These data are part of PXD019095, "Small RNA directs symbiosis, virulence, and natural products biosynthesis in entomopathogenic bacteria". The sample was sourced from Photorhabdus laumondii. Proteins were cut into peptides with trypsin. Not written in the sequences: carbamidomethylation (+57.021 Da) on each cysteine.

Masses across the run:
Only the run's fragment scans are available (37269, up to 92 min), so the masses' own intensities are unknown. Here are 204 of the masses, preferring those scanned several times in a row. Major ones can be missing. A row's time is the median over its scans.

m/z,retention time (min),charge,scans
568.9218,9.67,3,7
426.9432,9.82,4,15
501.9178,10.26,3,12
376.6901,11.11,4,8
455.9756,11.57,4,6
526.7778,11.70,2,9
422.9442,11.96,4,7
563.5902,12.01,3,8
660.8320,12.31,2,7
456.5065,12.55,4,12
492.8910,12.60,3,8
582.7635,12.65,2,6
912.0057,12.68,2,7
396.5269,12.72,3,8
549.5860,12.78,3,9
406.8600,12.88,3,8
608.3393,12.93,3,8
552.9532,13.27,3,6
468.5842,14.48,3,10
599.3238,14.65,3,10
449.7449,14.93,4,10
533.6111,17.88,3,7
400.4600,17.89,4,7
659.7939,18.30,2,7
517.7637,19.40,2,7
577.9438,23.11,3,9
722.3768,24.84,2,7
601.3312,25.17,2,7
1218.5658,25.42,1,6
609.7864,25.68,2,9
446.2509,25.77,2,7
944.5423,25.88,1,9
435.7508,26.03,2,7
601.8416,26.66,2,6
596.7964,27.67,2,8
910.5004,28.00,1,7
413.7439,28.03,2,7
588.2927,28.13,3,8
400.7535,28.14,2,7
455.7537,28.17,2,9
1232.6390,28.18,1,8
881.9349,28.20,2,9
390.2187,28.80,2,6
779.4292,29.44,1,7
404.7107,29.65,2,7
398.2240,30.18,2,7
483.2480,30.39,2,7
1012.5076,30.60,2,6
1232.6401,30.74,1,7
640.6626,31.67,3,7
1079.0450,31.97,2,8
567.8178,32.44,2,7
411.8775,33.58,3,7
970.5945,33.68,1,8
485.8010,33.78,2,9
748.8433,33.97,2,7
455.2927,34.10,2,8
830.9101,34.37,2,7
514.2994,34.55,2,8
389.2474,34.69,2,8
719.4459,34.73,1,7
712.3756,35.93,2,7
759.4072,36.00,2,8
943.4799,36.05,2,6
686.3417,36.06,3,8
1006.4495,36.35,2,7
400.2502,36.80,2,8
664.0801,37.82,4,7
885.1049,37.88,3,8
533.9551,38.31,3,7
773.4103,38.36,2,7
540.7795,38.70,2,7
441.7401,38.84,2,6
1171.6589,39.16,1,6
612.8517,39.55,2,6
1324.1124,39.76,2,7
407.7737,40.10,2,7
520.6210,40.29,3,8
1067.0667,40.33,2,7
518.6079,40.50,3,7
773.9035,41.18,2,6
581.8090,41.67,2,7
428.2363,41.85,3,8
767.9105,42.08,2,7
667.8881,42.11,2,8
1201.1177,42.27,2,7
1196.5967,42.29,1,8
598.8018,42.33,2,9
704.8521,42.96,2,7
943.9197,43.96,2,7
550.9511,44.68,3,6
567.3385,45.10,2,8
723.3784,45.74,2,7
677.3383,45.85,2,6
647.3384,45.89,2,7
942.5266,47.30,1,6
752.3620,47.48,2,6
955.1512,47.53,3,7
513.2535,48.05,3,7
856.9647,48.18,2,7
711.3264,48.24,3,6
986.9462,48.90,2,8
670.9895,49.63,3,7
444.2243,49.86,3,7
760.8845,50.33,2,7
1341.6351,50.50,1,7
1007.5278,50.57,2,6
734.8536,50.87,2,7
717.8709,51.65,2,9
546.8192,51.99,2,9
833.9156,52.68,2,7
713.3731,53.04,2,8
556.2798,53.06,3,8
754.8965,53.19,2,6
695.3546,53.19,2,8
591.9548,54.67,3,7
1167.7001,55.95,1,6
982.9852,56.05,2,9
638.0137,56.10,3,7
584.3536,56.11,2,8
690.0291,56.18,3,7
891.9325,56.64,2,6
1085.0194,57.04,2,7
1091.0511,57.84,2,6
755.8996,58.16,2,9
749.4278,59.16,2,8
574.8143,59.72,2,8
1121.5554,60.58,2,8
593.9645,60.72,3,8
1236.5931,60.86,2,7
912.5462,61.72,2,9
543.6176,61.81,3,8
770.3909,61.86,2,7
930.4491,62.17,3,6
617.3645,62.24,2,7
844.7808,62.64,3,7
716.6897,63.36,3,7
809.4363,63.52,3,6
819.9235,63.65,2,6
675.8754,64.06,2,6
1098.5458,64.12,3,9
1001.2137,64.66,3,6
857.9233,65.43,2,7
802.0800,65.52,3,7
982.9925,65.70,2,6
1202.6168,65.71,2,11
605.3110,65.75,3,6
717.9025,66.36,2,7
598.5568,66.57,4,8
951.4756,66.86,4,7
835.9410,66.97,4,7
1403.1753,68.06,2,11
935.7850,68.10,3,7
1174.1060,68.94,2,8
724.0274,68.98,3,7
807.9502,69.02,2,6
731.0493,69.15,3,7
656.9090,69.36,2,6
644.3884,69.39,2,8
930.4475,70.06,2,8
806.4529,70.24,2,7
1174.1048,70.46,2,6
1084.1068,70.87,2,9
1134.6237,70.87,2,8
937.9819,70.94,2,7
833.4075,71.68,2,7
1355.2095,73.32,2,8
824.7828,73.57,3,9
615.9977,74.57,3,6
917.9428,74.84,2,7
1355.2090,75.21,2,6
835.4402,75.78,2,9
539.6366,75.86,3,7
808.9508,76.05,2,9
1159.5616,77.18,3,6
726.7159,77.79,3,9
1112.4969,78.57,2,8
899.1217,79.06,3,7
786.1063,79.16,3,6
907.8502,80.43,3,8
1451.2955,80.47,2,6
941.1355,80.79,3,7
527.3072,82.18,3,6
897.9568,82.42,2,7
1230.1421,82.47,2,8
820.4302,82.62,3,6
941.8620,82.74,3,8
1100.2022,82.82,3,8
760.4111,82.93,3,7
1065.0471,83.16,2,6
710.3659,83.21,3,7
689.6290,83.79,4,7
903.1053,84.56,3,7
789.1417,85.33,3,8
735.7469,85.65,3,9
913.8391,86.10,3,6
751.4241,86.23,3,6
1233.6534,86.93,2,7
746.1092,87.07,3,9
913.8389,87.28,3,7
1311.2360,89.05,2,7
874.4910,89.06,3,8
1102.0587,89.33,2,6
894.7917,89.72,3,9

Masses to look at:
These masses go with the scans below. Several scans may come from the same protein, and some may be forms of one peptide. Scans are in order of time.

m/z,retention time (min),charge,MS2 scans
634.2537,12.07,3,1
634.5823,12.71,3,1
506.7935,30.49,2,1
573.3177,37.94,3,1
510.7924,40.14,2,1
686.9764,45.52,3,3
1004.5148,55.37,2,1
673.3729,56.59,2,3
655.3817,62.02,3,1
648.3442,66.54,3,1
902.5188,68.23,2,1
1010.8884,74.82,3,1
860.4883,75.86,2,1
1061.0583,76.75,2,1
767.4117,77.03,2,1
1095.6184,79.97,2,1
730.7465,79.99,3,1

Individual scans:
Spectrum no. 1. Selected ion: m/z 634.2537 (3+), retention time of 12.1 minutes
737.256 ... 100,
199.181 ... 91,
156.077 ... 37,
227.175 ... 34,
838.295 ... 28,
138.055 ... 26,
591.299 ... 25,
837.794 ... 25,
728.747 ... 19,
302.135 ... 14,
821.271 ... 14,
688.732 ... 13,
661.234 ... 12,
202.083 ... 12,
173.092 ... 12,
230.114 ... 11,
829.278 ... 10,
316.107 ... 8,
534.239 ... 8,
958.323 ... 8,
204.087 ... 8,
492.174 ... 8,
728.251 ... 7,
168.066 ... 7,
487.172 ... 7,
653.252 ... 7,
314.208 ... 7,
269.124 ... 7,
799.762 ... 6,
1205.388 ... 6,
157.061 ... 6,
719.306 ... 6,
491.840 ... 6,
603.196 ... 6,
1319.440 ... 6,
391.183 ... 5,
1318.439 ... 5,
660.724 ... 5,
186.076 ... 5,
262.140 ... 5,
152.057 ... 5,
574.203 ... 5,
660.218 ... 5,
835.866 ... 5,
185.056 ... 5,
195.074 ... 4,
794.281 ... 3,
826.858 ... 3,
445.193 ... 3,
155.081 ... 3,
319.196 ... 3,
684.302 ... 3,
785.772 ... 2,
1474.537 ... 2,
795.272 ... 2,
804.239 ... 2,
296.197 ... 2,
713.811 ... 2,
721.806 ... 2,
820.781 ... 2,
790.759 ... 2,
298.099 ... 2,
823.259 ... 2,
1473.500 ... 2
Explained peaks: 156.077 [y1+ +H]; 316.107 [y2+ +C]; 487.172 [y4+ +GN]; 574.203 [y5+ +S]; 661.234 [y6+ +S]; 821.271 [y7+ +C]; 958.323 [y8+ +H]; 1205.388 [y10+ +SC]; 603.196 [y10++]; 1319.440 [y11+ +N]; 660.218 [y11++]; 688.732 [y12++ +G]; 1473.500 [y13+ +P]; 737.256 [y13++]; 794.281 [y14++ +N]; 837.794 [y15++ +S]; 227.175 [b2+ +LI]; 314.208 [b3+ +S]; 298.099 [y2-H2O+]; 804.239 [y7-NH3+]; 728.251 [y13-H2O++]; 728.747 [y13-NH3++]; 785.772 [y14-NH3++]; 829.278 [y15-NH3++]; 296.197 [b3-H2O+]; 199.181 [a2+]; 155.081 [int. PG]; 202.083 [int. SN]; 269.124 [int. NPG]; 653.252 [int. PGNSCH]; 660.724 [y11++ iso1]; 838.295 [y15++ iso1]
Best candidate: LISNPGNSCHCSSGNCH, 99%
From: Ferrous iron transport protein B (feoB, A0A6L9JN77)

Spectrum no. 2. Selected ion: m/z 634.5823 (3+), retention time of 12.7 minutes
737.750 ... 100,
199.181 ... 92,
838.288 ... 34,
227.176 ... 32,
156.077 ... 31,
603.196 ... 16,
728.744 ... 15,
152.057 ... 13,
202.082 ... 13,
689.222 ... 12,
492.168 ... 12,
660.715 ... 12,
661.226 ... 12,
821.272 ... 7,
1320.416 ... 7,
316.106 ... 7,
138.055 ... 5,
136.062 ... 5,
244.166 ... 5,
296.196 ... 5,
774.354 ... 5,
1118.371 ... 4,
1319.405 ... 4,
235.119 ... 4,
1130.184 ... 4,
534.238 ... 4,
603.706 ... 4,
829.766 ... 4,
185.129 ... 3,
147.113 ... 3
Relative to scan 1, this peptide measures about 0.99 Da heavier. Shared peaks include scan 1's b2+, y1+, y2+, y6+, y7+ and y10++. Moved by the same mass, divided by the ion's charge: scan 1's y11+ to 1320.416, y11++ to 660.715, y12++ to 689.222, y13++ to 737.750, y15++ to 838.288.
Explained peaks: 156.077 [y1+ +H]; 316.106 [y2+ +C]; 661.226 [y6+]; 821.272 [y7+ +C]; 1118.371 [y9+ +CH]; 603.196 [y10++ +S]; 1320.416 [y11+ +N(deam)]; 660.715 [y11++]; 689.222 [y12++ +G]; 737.750 [y13++ +P]; 838.288 [y15++ +SN]; 227.176 [b2+ +LI]; 728.744 [y13-H2O++]; 829.766 [y15-NH3++]; 296.196 [b3-H2O+]; 199.181 [a2+]; 202.082 [int. SN]; 603.706 [y10++ iso1]
Best candidate: LISNPGN(deam)SCHCSSGNCH, 90%
From: Ferrous iron transport protein B (feoB, A0A6L9JN77)

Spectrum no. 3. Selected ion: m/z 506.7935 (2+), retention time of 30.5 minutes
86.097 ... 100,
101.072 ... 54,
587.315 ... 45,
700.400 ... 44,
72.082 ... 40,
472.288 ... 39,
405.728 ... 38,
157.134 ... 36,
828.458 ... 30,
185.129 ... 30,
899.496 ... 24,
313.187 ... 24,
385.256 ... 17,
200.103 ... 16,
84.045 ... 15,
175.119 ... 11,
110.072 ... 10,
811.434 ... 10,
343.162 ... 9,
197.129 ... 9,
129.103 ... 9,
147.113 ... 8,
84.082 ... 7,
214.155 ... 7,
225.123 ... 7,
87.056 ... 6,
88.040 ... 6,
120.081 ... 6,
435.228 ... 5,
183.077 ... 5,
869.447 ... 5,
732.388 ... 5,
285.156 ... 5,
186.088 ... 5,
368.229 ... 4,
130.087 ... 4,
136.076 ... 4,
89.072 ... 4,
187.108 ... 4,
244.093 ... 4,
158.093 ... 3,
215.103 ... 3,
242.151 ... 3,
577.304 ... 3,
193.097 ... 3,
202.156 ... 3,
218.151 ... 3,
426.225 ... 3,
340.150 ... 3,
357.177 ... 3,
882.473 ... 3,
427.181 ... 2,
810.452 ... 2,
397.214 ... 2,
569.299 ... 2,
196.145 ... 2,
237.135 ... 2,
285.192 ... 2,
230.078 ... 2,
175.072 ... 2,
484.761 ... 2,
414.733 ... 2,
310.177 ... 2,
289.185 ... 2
Explained peaks: 175.119 [y1+ +R]; 385.256 [y3+ +PL]; 472.288 [y4+ +S]; 587.315 [y5+ +D]; 700.400 [y6+ +L]; 828.458 [y7+ +Q]; 414.733 [y7++]; 899.496 [y8+ +A]; 185.129 [b2+ +IA]; 313.187 [b3+ +Q]; 158.093 [y1-NH3+]; 368.229 [y3-NH3+]; 569.299 [y5-H2O+]; 285.156 [y5-H2O++]; 810.452 [y7-H2O+]; 811.434 [y7-NH3+]; 405.728 [y7-H2O++]; 882.473 [y8-NH3+]; 157.134 [a2+]; 285.192 [a3+]; 200.103 [int. AQ]; 214.155 [int. QL-CO]; 242.151 [int. QL]; 357.177 [int. QLD]; 84.045 [Imm-Q-NH3]; 86.097 [Imm-L/I]; 88.040 [Imm-D]; 101.072 [Imm-Q]
Best candidate: IAQLDSPLR, 99%
From: Zinc ABC transporter solute-binding protein (GPY51_20595, A0A6L9JPA0)
Another precursor seems to contribute: VDQLSNDVNAVHTDVQAAK (4+), giving 147.113 [y1+]; 215.103 [b2+]; 218.151 [y2+]; 289.185 [y3+]; 343.162 [b3+]; 732.388 [y7+]; 869.447 [y8+]

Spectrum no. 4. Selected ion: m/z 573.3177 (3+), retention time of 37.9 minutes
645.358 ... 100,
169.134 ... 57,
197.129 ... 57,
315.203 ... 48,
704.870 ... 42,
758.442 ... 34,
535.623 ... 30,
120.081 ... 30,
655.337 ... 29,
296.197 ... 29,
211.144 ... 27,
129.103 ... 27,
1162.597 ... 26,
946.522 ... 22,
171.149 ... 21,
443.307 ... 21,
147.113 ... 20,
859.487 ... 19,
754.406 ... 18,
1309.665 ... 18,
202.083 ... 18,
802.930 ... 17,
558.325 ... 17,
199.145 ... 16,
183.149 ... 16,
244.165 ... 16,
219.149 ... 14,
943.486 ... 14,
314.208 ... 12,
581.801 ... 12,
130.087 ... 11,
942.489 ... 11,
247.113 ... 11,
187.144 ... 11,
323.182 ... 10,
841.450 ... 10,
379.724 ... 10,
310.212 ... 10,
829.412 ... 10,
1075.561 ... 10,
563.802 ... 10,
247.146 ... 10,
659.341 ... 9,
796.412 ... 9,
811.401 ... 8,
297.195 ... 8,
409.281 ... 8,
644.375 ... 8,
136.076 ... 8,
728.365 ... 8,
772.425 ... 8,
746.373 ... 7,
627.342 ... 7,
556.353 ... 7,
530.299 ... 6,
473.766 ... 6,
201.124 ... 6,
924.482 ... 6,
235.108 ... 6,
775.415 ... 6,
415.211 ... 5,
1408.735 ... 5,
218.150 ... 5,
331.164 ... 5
Explained peaks: 147.113 [y1+ +K]; 218.150 [y2+ +A]; 315.203 [y3+ +P]; 558.325 [y5+ +DK]; 645.358 [y6+ +S]; 323.182 [y6++]; 758.442 [y7+ +I]; 379.724 [y7++]; 946.522 [y9+ +ST]; 473.766 [y9++]; 1075.561 [y10+ +E]; 1162.597 [y11+ +S]; 581.801 [y11++]; 1309.665 [y12+ +F]; 655.337 [y12++]; 1408.735 [y13+ +V]; 704.870 [y13++]; 754.406 [y14++ +V]; 802.930 [y15++ +P]; 535.623 [y15+++]; 211.144 [b2+ +IP]; 310.212 [b3+ +V]; 409.281 [b4+ +V]; 556.353 [b5+ +F]; 772.425 [b7+ +SE]; 129.103 [y1-H2O+]; 130.087 [y1-NH3+]; 201.124 [y2-NH3+]; 297.195 [y3-H2O+]; 627.342 [y6-H2O+]; 841.450 [b8-H2O+]; 942.489 [b9-H2O+]; 183.149 [a2+]; 169.134 [int. PV-CO]; 171.149 [int. VV-CO]; 197.129 [int. PV]; 199.145 [int. VV]; 219.149 [int. VF-CO]; 235.108 [int. FS]; 247.146 [int. VF]; 296.197 [int. PVV]; 331.164 [int. SDK]; 530.299 [int. PVVFS]; 659.341 [int. PVVFSE]; 120.081 [Imm-F]
Best candidate: IPVVFSESTISDKPAK, 99%
From: Zinc ABC transporter solute-binding protein (GPY51_20595, A0A6L9JPA0)

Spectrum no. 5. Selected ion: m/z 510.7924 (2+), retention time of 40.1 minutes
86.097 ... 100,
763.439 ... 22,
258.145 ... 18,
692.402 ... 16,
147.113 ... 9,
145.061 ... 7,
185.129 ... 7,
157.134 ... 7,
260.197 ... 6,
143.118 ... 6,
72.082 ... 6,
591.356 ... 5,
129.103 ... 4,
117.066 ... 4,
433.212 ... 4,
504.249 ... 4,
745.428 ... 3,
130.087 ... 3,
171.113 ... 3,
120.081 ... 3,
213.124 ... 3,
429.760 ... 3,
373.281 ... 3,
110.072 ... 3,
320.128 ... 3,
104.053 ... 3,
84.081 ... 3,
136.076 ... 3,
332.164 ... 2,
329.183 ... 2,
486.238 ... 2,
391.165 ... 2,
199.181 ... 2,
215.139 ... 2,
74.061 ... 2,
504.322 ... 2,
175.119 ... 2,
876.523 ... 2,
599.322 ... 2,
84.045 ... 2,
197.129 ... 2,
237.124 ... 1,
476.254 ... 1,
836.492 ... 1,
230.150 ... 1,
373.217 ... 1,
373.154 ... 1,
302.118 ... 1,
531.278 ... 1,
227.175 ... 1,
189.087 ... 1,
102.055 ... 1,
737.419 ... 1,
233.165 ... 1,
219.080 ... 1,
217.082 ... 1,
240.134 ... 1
Explained peaks: 147.113 [y1+ +K]; 260.197 [y2+ +I]; 373.281 [y3+ +L]; 504.322 [y4+ +M]; 591.356 [y5+ +S]; 692.402 [y6+ +T]; 763.439 [y7+ +A]; 876.523 [y8+ +L]; 145.061 [b2+ +SG]; 258.145 [b3+ +L]; 329.183 [b4+ +A]; 129.103 [y1-H2O+]; 130.087 [y1-NH3+]; 745.428 [y7-H2O+]; 373.217 [y7-H2O++]; 429.760 [y8-H2O++]; 240.134 [b3-H2O+]; 117.066 [a2+]; 230.150 [a3+]; 143.118 [int. GL-CO]; 157.134 [int. LA-CO]; 171.113 [int. GL]; 185.129 [int. LA]; 189.087 [int. TS]; 199.181 [int. LI-CO]; 219.080 [int. SM]; 227.175 [int. LI]; 302.118 [int. TSM-H2O]; 320.128 [int. TSM]; 332.164 [int. SML]; 391.165 [int. ATSM]; 433.212 [int. TSML]; 74.061 [Imm-T]; 84.081 [Imm-K-NH3]; 86.097 [Imm-L/I]; 104.053 [Imm-M]
Best candidate: SGLATSMLIK, 99%
From: Ferrous iron transport protein B (feoB, A0A6L9JN77)

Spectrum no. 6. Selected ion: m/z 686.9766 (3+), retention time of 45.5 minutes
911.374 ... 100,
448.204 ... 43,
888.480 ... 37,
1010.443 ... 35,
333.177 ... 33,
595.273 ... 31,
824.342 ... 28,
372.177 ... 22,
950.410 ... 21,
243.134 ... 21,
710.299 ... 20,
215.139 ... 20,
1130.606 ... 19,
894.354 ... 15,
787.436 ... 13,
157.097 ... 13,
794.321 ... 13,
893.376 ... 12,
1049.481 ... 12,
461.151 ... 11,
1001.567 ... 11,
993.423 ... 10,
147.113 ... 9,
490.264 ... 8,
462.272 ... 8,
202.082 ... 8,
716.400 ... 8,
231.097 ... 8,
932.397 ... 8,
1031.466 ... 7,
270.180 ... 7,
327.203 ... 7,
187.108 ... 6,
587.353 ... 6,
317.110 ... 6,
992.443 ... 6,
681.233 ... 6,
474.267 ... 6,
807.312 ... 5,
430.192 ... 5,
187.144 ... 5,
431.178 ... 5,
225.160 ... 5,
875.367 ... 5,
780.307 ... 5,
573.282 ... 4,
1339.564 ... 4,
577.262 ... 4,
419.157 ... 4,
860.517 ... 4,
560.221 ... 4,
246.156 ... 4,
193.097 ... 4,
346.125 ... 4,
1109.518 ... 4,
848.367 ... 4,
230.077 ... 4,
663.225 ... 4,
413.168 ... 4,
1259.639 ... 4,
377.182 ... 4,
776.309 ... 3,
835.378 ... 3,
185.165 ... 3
Explained peaks: no ion series assigned
Best candidate: unknown
Some peaks fit a peptide that may have been co-isolated: IEEITAEIEVAR (2+), giving 243.134 [b2+]; 246.156 [y2+]; 372.177 [b3+]; 474.267 [y4+]; 587.353 [y5+]; 716.400 [y6+]; 787.436 [y7+]; 888.480 [y8+]; 1001.567 [y9+]; 1130.606 [y10+]; 1259.639 [y11+]

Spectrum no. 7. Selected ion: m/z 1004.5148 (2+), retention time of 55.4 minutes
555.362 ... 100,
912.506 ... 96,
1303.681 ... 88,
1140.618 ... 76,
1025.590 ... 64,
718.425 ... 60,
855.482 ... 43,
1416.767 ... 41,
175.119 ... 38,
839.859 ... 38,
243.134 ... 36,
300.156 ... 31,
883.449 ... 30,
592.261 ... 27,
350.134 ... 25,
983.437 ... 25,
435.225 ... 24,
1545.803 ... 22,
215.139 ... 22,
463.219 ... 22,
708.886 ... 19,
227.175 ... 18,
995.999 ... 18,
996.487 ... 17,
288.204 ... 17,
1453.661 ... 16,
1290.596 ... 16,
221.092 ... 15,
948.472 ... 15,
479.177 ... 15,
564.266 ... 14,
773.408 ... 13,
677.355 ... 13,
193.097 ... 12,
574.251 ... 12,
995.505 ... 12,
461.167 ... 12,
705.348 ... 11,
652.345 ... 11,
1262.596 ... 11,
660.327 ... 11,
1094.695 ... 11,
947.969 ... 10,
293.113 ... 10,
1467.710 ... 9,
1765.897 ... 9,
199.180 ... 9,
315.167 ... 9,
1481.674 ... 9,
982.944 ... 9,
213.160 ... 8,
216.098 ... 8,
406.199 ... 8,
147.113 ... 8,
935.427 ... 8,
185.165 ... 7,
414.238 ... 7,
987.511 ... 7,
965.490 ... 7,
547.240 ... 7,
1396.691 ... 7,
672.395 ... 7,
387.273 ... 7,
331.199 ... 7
Explained peaks: 175.119 [y1+ +R]; 288.204 [y2+ +I]; 387.273 [y3+ +V]; 555.362 [y5+ +PA]; 718.425 [y6+ +Y]; 855.482 [y7+ +H]; 912.506 [y8+ +G]; 1025.590 [y9+ +L]; 1140.618 [y10+ +D]; 1303.681 [y11+ +Y]; 652.345 [y11++]; 1416.767 [y12+ +L]; 708.886 [y12++]; 1545.803 [y13+ +E]; 773.408 [y13++]; 1765.897 [y15+ +GY]; 883.449 [y15++]; 947.969 [y16++ +E]; 243.134 [b2+ +LE]; 300.156 [b3+ +G]; 463.219 [b4+ +Y]; 592.261 [b5+ +E]; 705.348 [b6+ +L]; 983.437 [b8+ +YD]; 1290.596 [b11+ +LGH]; 1453.661 [b12+ +Y]; 574.251 [b5-H2O+]; 215.139 [a2+]; 435.225 [a4+]; 564.266 [a5+]; 677.355 [a6+]; 1262.596 [a11+]; 995.505 [precursor-H2O++]; 995.999 [precursor-NH3++]; 185.165 [int. VI-CO]; 193.097 [int. GY-CO]; 213.160 [int. VI]; 221.092 [int. GY]; 293.113 [int. YE]; 350.134 [int. EGY]; 406.199 [int. YEL]; 479.177 [int. EGYE]; 948.472 [y16++ iso1]; 996.487 [precursor-NH3++ iso1]
Best candidate: LEGYELYDLGHYPAVIR, 99%
From: Gamma-glutamylcyclotransferase family protein YtfP (GPY51_13505, A0A6L9JP24)

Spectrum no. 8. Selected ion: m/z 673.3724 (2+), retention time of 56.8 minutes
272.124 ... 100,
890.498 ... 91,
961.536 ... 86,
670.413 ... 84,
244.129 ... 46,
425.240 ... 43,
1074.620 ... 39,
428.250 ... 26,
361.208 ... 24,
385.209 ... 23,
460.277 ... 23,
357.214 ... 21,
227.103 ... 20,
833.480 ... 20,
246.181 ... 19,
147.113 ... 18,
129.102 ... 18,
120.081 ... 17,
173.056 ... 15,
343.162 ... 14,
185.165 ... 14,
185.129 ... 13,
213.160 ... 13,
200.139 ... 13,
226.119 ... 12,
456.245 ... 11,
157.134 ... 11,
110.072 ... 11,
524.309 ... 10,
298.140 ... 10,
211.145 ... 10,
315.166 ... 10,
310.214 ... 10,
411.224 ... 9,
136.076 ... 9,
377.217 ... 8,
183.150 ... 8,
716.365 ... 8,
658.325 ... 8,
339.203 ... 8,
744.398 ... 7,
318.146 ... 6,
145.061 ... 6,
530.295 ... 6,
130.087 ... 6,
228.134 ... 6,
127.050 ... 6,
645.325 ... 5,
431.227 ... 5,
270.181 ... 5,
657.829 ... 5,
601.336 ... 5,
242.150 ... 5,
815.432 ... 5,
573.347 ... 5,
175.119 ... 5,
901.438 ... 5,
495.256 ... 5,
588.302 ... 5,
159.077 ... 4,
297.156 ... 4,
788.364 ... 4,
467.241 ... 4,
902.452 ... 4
Explained peaks: 147.113 [y1+ +K]; 246.181 [y2+ +V]; 961.536 [y8+]; 385.209 [b3+ +NNR]; 129.102 [y1-H2O+]; 130.087 [y1-NH3+]; 120.081 [Imm-F]
Best candidate: NNRNMLFPIVK, 30%; else GSVAVLIKDEEGK selected as M+1, 15%; else something unlisted, 55%
More than one sequence is compatible with the scan.
From: Uncharacterized protein (GPY51_03745, A0A6L9JNK6), if the peptide is right

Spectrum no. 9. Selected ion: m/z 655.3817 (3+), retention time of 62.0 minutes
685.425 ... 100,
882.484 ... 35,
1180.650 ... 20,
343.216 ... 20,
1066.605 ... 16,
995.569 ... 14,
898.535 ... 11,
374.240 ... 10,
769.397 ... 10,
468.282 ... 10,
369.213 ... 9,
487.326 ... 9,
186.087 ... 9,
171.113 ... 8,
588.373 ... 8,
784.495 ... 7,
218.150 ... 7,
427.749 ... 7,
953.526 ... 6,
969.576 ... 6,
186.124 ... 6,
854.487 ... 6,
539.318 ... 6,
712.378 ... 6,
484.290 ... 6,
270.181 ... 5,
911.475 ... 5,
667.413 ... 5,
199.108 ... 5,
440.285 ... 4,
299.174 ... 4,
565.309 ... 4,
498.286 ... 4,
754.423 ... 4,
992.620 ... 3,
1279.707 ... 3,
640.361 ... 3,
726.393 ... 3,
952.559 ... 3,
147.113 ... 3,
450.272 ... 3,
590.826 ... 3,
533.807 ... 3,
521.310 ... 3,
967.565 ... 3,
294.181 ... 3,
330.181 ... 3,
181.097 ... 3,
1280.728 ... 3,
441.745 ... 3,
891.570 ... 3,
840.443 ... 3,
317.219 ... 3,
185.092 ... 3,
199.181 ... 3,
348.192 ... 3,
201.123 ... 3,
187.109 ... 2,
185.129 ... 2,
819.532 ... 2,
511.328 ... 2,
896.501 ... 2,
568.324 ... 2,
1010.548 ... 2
Explained peaks: 147.113 [y1+ +K]; 218.150 [y2+ +A]; 317.219 [y3+ +V]; 374.240 [y4+ +G]; 487.326 [y5+ +I]; 588.373 [y6+ +T]; 685.425 [y7+ +P]; 343.216 [y7++]; 784.495 [y8+ +V]; 898.535 [y9+ +N]; 969.576 [y10+ +A]; 171.113 [b2+ +LG]; 270.181 [b3+ +V]; 565.309 [b6+ +ASH]; 712.378 [b7+ +F]; 769.397 [b8+ +G]; 882.484 [b9+ +L]; 441.745 [b9++]; 995.569 [b10+ +L]; 498.286 [b10++]; 1066.605 [b11+ +A]; 533.807 [b11++]; 1180.650 [b12+ +N]; 590.826 [b12++]; 1279.707 [b13+ +V]; 640.361 [b13++]; 201.123 [y2-NH3+]; 667.413 [y7-H2O+]; 854.487 [a9+]; 967.565 [a10+]; 181.097 [int. PT-H2O]; 185.129 [int. LA]; 186.087 [int. AN]; 199.108 [int. PT]; 299.174 [int. LAN]; 369.213 [int. PTIG]; 468.282 [int. PTIGV]; 539.318 [int. PTIGVA]; 1280.728 [b13+ iso1]
Best candidate: LGVASHFGLLANVPTIGVAK, 99%
From: Endonuclease V (nfi, Q7N959)

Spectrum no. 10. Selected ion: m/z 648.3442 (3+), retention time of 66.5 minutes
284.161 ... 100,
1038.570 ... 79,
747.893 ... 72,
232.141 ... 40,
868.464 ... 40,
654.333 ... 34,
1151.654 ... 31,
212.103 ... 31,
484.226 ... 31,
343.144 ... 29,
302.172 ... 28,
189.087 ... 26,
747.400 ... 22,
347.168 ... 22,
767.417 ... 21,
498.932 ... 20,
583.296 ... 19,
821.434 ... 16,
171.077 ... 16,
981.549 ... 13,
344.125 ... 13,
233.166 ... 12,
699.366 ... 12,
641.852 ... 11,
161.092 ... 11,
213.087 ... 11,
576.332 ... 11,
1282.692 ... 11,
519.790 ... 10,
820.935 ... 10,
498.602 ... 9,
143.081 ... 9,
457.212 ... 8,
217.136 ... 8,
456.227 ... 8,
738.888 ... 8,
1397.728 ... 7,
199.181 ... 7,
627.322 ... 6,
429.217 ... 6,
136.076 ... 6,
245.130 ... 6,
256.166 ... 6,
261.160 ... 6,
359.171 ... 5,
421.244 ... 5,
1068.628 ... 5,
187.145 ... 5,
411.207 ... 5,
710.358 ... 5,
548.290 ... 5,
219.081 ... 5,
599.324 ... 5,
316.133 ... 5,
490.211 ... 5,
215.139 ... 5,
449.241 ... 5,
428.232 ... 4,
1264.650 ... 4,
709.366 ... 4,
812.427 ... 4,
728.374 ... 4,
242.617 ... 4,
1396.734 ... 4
Explained peaks: no ion series assigned
Best candidate: unidentified

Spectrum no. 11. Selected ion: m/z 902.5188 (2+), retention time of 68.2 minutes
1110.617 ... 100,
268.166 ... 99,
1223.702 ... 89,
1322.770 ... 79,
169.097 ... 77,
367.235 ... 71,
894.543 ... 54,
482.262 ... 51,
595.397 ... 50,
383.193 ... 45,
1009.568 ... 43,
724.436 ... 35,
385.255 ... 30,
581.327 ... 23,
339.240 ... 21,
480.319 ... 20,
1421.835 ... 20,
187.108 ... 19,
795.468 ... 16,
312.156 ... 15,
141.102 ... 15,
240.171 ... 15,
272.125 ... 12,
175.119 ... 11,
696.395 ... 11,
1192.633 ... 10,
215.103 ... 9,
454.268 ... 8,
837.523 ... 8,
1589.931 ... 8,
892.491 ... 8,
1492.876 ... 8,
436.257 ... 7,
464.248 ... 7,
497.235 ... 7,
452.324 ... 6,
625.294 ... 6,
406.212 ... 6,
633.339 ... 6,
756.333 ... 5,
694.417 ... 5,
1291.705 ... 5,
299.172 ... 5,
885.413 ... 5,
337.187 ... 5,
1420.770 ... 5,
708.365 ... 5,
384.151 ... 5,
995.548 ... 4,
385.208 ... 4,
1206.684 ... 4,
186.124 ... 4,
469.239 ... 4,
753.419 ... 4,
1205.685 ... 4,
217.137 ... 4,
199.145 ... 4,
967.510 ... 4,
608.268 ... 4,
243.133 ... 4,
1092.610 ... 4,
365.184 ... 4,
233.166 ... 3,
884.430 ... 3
Explained peaks: 175.119 [y1+ +R]; 385.255 [y3+ +PI]; 595.397 [y5+ +PL]; 724.436 [y6+ +E]; 837.523 [y7+ +I]; 894.543 [y8+ +G]; 1009.568 [y9+ +D]; 1110.617 [y10+ +T]; 1223.702 [y11+ +I]; 1322.770 [y12+ +V]; 1421.835 [y13+ +V]; 1492.876 [y14+ +A]; 1589.931 [y15+ +P]; 215.103 [b2+ +DV]; 312.156 [b3+ +P]; 383.193 [b4+ +A]; 482.262 [b5+ +V]; 581.327 [b6+ +V]; 694.417 [b7+ +I]; 795.468 [b8+ +T]; 967.510 [b10+ +DG]; 1092.610 [y10-H2O+]; 1205.685 [y11-H2O+]; 1206.684 [y11-NH3+]; 365.184 [b4-H2O+]; 464.248 [b5-H2O+]; 187.108 [a2+]; 454.268 [a5+]; 141.102 [int. PA-CO]; 169.097 [int. PA]; 199.145 [int. VV]; 243.133 [int. IE]; 268.166 [int. VPA]; 367.235 [int. VPAV]; 480.319 [int. PAVVI]
Best candidate: DVPAVVITDGIEPLPIR, 99%
From: Zinc ABC transporter solute-binding protein (GPY51_20595, A0A6L9JPA0)

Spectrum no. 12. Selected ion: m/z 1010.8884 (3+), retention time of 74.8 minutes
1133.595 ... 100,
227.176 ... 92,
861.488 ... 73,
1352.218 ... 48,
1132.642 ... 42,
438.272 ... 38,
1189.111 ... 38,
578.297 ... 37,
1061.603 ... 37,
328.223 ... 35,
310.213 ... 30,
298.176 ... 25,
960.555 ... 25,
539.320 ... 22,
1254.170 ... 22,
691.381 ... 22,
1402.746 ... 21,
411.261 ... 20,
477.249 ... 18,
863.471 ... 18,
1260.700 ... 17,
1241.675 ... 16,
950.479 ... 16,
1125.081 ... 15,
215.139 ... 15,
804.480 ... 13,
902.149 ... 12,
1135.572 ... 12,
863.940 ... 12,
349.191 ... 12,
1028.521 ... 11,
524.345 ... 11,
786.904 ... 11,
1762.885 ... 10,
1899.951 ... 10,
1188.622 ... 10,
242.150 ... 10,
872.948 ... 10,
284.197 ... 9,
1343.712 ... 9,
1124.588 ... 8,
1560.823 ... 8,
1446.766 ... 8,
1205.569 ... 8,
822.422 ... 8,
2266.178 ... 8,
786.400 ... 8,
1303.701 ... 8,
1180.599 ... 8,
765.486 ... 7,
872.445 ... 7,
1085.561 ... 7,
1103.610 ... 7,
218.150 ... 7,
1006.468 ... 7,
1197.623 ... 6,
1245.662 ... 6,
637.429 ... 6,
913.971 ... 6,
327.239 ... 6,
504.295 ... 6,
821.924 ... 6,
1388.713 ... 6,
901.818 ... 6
Explained peaks: 218.150 [y2+ +AK]; 349.191 [y3+ +M]; 477.249 [y5+ +GA]; 578.297 [y6+ +T]; 691.381 [y7+ +I]; 861.488 [y9+ +GL]; 960.555 [y10+ +V]; 1061.603 [y11+ +T]; 1132.642 [y12+ +A]; 1260.700 [y13+ +Q]; 1446.766 [y14+ +W]; 1560.823 [y15+ +N]; 1762.885 [y17+ +SD]; 1899.951 [y18+ +H]; 950.479 [y18++]; 1028.521 [y20++ +GV]; 2266.178 [y22+ +PI]; 1133.595 [y22++]; 1197.623 [y23++ +Q]; 1254.170 [y24++ +L]; 1303.701 [y25++ +V]; 1352.218 [y26++ +P]; 901.818 [y26+++]; 1402.746 [y27++ +T]; 227.176 [b2+ +II]; 328.223 [b3+ +T]; 524.345 [b5+ +PV]; 637.429 [b6+ +L]; 765.486 [b7+ +Q]; 872.948 [y17-H2O++]; 1124.588 [y22-H2O++]; 1125.081 [y22-NH3++]; 1188.622 [y23-H2O++]; 1189.111 [y23-NH3++]; 1343.712 [y26-NH3++]; 310.213 [b3-H2O+]; 215.139 [int. IT]; 242.150 [int. LQ]; 284.197 [int. GLI]; 298.176 [int. TPV]; 411.261 [int. ITPV]; 438.272 [int. PVLQ]; 504.295 [int. PIGVH]; 902.149 [y26+++ iso1]
Best candidate: IITPVLQPIGVHSDNWQATVGLITGAMAK, 99%
From: Ferrous iron transport protein B (feoB, A0A6L9JN77)

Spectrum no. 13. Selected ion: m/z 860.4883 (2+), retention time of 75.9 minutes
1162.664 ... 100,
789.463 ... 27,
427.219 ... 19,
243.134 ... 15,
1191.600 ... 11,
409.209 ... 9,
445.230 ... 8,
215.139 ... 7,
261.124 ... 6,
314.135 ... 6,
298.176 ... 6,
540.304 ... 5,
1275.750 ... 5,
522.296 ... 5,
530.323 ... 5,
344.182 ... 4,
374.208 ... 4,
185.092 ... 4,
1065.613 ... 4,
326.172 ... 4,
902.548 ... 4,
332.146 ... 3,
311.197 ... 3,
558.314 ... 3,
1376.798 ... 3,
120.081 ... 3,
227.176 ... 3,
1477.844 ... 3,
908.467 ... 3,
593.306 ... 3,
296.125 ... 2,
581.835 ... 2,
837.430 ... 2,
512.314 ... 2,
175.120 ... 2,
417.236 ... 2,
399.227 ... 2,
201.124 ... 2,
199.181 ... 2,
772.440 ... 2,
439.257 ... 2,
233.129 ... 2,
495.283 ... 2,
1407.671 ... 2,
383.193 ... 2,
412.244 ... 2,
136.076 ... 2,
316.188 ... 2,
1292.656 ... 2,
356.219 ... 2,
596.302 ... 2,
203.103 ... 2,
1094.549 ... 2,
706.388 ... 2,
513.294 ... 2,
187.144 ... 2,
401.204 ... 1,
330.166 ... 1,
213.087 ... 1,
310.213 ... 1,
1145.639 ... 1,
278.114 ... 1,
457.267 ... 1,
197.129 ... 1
Explained peaks: 175.120 [y1+ +R]; 789.463 [y7+]; 902.548 [y8+ +I]; 1065.613 [y9+ +Y]; 1162.664 [y10+ +P]; 581.835 [y10++]; 1275.750 [y11+ +L]; 1376.798 [y12+ +T]; 1477.844 [y13+ +T]; 243.134 [b2+ +IE]; 344.182 [b3+ +T]; 445.230 [b4+ +T]; 558.314 [b5+ +L]; 772.440 [y7-NH3+]; 1145.639 [y10-NH3+]; 326.172 [b3-H2O+]; 427.219 [b4-H2O+]; 540.304 [b5-H2O+]; 215.139 [a2+]; 316.188 [a3+]; 417.236 [a4+]; 530.323 [a5+]; 185.092 [int. TT-H2O]; 199.181 [int. LL-CO]; 203.103 [int. TT]; 227.176 [int. LL]; 233.129 [int. PY-CO]; 261.124 [int. PY]; 314.135 [int. ETT-H2O]; 332.146 [int. ETT]; 374.208 [int. LPY]; 120.081 [Imm-F]; 136.076 [Imm-Y]
Best candidate: IETTLPYIPGLLSFR, 99%
From: Endonuclease V (nfi, Q7N959)
Another precursor seems to contribute: VTLDTPWAMLFPSSR (2+), giving 201.124 [b2+]; 593.306 [y5+]; 706.388 [y6+]; 837.430 [y7+]; 908.467 [y8+]; 1094.549 [y9+]; 1191.600 [y10+]; 1292.656 [y11+]; 1407.671 [y12+]

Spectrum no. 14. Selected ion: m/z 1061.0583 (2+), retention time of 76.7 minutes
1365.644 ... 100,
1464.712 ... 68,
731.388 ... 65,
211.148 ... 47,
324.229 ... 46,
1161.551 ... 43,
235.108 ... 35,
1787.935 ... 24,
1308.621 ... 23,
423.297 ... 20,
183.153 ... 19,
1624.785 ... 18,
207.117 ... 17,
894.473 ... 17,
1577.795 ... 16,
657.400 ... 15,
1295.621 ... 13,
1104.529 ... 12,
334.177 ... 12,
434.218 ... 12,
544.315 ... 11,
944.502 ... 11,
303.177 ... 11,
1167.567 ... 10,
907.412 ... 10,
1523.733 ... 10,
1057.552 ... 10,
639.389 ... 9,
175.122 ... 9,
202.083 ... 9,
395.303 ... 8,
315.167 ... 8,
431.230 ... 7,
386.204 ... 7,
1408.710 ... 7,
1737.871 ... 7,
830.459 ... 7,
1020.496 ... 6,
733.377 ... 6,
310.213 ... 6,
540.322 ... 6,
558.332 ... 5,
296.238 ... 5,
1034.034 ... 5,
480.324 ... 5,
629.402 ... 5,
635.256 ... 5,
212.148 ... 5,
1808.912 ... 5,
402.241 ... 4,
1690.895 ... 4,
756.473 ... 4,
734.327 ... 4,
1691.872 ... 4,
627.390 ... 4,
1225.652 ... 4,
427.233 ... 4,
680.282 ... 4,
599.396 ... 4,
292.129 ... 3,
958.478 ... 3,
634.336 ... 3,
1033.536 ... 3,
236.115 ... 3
Explained peaks: 175.122 [y1+ +R]; 303.177 [y3+ +GA]; 434.218 [y4+ +M]; 634.336 [y6+ +SI]; 731.388 [y7+ +P]; 830.459 [y8+ +V]; 944.502 [y9+ +N]; 1104.529 [y10+ +C]; 1161.551 [y11+ +G]; 1308.621 [y12+ +F]; 1365.644 [y13+ +G]; 1464.712 [y14+ +V]; 1577.795 [y15+ +I]; 1690.895 [y16+ +L]; 1787.935 [y17+ +P]; 894.473 [y17++]; 235.108 [b2+ +SF]; 334.177 [b3+ +V]; 431.230 [b4+ +P]; 544.315 [b5+ +L]; 657.400 [b6+ +I]; 756.473 [b7+ +V]; 639.389 [b6-H2O+]; 629.402 [a6+]; 183.153 [int. PL-CO]; 211.148 [int. PL]; 310.213 [int. VPL]; 324.229 [int. PLI]; 423.297 [int. VPLI]; 480.324 [int. PLIVG]; 627.390 [int. PLIVGF]; 212.148 [int. PL iso1]; 236.115 [b2+ iso1]; 1691.872 [y16+ iso1]
Best candidate: SFVPLIVGFGCNVPSIMGAR, 99%
From: Ferrous iron transport protein B (feoB, A0A6L9JN77)
Another precursor seems to contribute: SNIALTDIQFINLMNEMR (2+), giving 202.083 [b2+]; 315.167 [b3+]; 386.204 [b4+]; 680.282 [y5+]; 907.412 [y7+]; 1020.496 [y8+]; 1167.567 [y9+]; 1295.621 [y10+]; 1408.710 [y11+]; 1523.733 [y12+]; 1624.785 [y13+]; 1737.871 [y14+]; 1808.912 [y15+]

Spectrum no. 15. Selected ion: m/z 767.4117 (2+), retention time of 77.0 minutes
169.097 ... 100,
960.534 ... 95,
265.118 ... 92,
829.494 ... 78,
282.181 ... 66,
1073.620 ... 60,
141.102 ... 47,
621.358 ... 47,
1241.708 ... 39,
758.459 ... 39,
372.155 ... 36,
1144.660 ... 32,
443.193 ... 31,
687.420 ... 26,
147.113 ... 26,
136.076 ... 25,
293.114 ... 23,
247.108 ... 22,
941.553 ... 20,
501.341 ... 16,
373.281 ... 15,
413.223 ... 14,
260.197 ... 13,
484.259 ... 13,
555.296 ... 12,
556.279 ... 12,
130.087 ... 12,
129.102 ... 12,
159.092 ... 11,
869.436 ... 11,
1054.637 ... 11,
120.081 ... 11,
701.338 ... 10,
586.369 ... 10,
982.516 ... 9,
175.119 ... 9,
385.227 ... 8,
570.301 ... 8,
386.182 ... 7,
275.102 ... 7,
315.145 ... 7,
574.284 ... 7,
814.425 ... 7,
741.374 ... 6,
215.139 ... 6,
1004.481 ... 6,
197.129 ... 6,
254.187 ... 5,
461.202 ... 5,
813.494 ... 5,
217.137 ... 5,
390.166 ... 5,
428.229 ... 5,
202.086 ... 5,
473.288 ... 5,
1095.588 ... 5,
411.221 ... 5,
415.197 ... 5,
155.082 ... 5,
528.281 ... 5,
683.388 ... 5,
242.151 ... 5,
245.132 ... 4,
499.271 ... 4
Explained peaks: 147.113 [y1+ +K]; 260.197 [y2+ +L]; 373.281 [y3+ +L]; 501.341 [y4+ +Q]; 687.420 [y5+ +W]; 758.459 [y6+ +A]; 829.494 [y7+ +A]; 960.534 [y8+ +M]; 1073.620 [y9+ +L]; 1144.660 [y10+ +A]; 1241.708 [y11+ +P]; 621.358 [y11++]; 293.114 [b2+ +EY]; 390.166 [b3+ +P]; 461.202 [b4+ +A]; 574.284 [b5+ +L]; 129.102 [y1-H2O+]; 130.087 [y1-NH3+]; 275.102 [b2-H2O+]; 372.155 [b3-H2O+]; 443.193 [b4-H2O+]; 556.279 [b5-H2O+]; 265.118 [a2+]; 141.102 [int. PA-CO]; 169.097 [int. PA]; 217.137 [int. LM-CO]; 242.151 [int. QL]; 245.132 [int. LM]; 282.181 [int. PAL]; 315.145 [int. WQ]; 386.182 [int. AWQ]; 413.223 [int. PALM]; 428.229 [int. WQL]; 484.259 [int. PALMA]; 499.271 [int. AWQL]; 555.296 [int. PALMAA]; 136.076 [Imm-Y]; 159.092 [Imm-W]
Best candidate: EYPALMAAWQLLK, 99%
From: Endonuclease V (nfi, Q7N959)

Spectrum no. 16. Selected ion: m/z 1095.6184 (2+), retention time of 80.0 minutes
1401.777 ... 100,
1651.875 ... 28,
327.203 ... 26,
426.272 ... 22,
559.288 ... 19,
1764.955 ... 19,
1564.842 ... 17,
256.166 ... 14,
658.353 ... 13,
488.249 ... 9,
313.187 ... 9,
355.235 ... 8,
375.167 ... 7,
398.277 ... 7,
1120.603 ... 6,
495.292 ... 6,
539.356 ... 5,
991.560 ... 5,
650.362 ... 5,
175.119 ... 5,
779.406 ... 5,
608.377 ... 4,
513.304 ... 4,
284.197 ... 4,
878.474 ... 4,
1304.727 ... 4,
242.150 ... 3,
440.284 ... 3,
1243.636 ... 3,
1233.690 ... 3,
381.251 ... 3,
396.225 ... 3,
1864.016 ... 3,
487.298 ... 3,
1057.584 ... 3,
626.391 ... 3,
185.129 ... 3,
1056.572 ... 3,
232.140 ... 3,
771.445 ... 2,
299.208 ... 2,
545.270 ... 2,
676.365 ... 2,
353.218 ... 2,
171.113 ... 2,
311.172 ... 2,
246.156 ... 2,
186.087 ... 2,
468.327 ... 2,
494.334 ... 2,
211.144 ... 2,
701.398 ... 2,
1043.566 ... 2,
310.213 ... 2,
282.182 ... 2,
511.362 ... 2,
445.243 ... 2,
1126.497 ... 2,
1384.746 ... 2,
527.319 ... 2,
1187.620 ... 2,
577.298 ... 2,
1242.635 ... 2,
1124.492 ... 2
Explained peaks: 175.119 [y1+ +R]; 246.156 [y2+ +A]; 487.298 [y4+ +QI]; 650.362 [y5+ +Y]; 779.406 [y6+ +E]; 878.474 [y7+ +V]; 991.560 [y8+ +L]; 1120.603 [y9+ +E]; 1233.690 [y10+ +L]; 1304.727 [y11+ +A]; 1401.777 [y12+ +P]; 701.398 [y12++]; 1564.842 [y13+ +Y]; 1651.875 [y14+ +S]; 1764.955 [y15+ +L]; 1864.016 [y16+ +V]; 256.166 [b3+ +AAI]; 327.203 [b4+ +A]; 426.272 [b5+ +V]; 539.356 [b6+ +L]; 626.391 [b7+ +S]; 1384.746 [y12-NH3+]; 608.377 [b7-H2O+]; 771.445 [b8-H2O+]; 299.208 [a4+]; 398.277 [a5+]; 511.362 [a6+]; 171.113 [int. AV]; 185.129 [int. AI]; 242.150 [int. QI]; 282.182 [int. PAL]; 284.197 [int. IAV]; 313.187 [int. QIA]; 355.235 [int. AIAV]; 445.243 [int. YPAL]
Best candidate: AAIAVLSYPALELVEYQIAR, 99%
From: Endonuclease V (nfi, Q7N959)

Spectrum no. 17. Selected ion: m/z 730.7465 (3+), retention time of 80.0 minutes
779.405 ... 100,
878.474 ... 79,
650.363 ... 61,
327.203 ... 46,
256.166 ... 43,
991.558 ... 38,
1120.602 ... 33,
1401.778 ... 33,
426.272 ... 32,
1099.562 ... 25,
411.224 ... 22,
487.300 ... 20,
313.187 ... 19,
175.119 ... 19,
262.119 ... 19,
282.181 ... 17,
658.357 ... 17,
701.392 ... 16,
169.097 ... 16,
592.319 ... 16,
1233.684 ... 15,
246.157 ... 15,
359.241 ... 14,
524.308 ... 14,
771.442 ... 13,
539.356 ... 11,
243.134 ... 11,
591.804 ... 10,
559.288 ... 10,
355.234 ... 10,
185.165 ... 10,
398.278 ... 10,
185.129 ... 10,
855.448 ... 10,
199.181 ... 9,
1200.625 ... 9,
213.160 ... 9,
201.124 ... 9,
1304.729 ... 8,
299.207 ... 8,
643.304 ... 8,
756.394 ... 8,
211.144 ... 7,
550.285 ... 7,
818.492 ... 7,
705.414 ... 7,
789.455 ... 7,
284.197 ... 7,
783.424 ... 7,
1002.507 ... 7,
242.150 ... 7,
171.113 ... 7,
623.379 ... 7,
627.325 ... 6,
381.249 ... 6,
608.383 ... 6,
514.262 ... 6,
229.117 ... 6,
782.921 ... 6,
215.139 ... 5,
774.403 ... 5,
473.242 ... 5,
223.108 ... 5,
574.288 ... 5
The same neutral mass as scan 16, in a different charge state and at about the same time. Shared peaks include that scan's y6+, y7+, y8+, y9+, y10+, y11+, y12+ and y12++.
Explained peaks: 175.119 [y1+ +R]; 246.157 [y2+ +A]; 359.241 [y3+ +I]; 487.300 [y4+ +Q]; 650.363 [y5+ +Y]; 779.405 [y6+ +E]; 878.474 [y7+ +V]; 991.558 [y8+ +L]; 1120.602 [y9+ +E]; 1233.684 [y10+ +L]; 1304.729 [y11+ +A]; 1401.778 [y12+ +P]; 701.392 [y12++]; 782.921 [y13++ +Y]; 256.166 [b3+ +AAI]; 327.203 [b4+ +A]; 426.272 [b5+ +V]; 539.356 [b6+ +L]; 789.455 [b8+ +SY]; 774.403 [y13-NH3++]; 608.383 [b7-H2O+]; 771.442 [b8-H2O+]; 299.207 [a4+]; 398.278 [a5+]; 169.097 [int. PA]; 171.113 [int. AV]; 185.129 [int. AI]; 185.165 [int. VL-CO]; 201.124 [int. LS]; 213.160 [int. VL]; 215.139 [int. LE-CO]; 229.117 [int. VE]; 242.150 [int. QI]; 243.134 [int. LE]; 282.181 [int. PAL]; 284.197 [int. IAV]; 313.187 [int. QIA]; 355.234 [int. AIAV]; 411.224 [int. PALE]; 524.308 [int. PALEL]; 623.379 [int. PALELV]; 783.424 [y13++ iso1]
Best candidate: AAIAVLSYPALELVEYQIAR, 99%
From: Endonuclease V (nfi, Q7N959)
Another precursor seems to contribute: FNTPFLDFFWK (2+), giving 262.119 [b2+]; 627.325 [y4+]; 855.448 [y6+]; 1002.507 [y7+]; 1099.562 [y8+]; 1200.625 [y9+]

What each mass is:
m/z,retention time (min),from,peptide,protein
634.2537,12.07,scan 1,LISNPGNSCHCSSGNCH,feoB
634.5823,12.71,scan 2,LISNPGN(deam)SCHCSSGNCH,feoB
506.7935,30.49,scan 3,IAQLDSPLR,Zinc ABC transporter solute-binding protein (A0A6L9JPA0)
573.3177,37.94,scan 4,IPVVFSESTISDKPAK,Zinc ABC transporter solute-binding protein (A0A6L9JPA0)
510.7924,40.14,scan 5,SGLATSMLIK,feoB
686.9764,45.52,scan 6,unknown,-
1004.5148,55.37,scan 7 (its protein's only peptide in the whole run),LEGYELYDLGHYPAVIR,Gamma-glutamylcyclotransferase family protein YtfP (A0A6L9JP24) (rests on one peptide)
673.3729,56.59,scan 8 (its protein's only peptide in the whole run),NNRNMLFPIVK (only a guess),"Uncharacterized protein (A0A6L9JNK6), if the peptide is right (rests on one peptide)"
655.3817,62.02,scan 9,LGVASHFGLLANVPTIGVAK,nfi
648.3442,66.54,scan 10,unknown,-
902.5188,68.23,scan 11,DVPAVVITDGIEPLPIR,Zinc ABC transporter solute-binding protein (A0A6L9JPA0)
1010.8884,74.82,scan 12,IITPVLQPIGVHSDNWQATVGLITGAMAK,feoB
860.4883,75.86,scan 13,IETTLPYIPGLLSFR,nfi
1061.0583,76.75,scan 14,SFVPLIVGFGCNVPSIMGAR,feoB
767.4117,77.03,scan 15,EYPALMAAWQLLK,nfi
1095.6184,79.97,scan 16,AAIAVLSYPALELVEYQIAR,nfi
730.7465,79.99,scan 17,AAIAVLSYPALELVEYQIAR,nfi

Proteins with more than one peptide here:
- Scans 1, 2, 5, 12 and 14: 4 peptides of Ferrous iron transport protein B (feoB, A0A6L9JN77). These scans cover residues 219-228, 394-413, 554-582 and 754-770 of its 770 residues.
- Scans 3, 4 and 11: 3 peptides of Zinc ABC transporter solute-binding protein (GPY51_20595, A0A6L9JPA0). These scans cover residues 109-125, 177-185 and 245-260 of its 306 residues.
- Scans 9, 13, 15, 16 and 17: 4 peptides of Endonuclease V (nfi, Q7N959). These scans cover residues 46-93 and 112-131 of its 222 residues.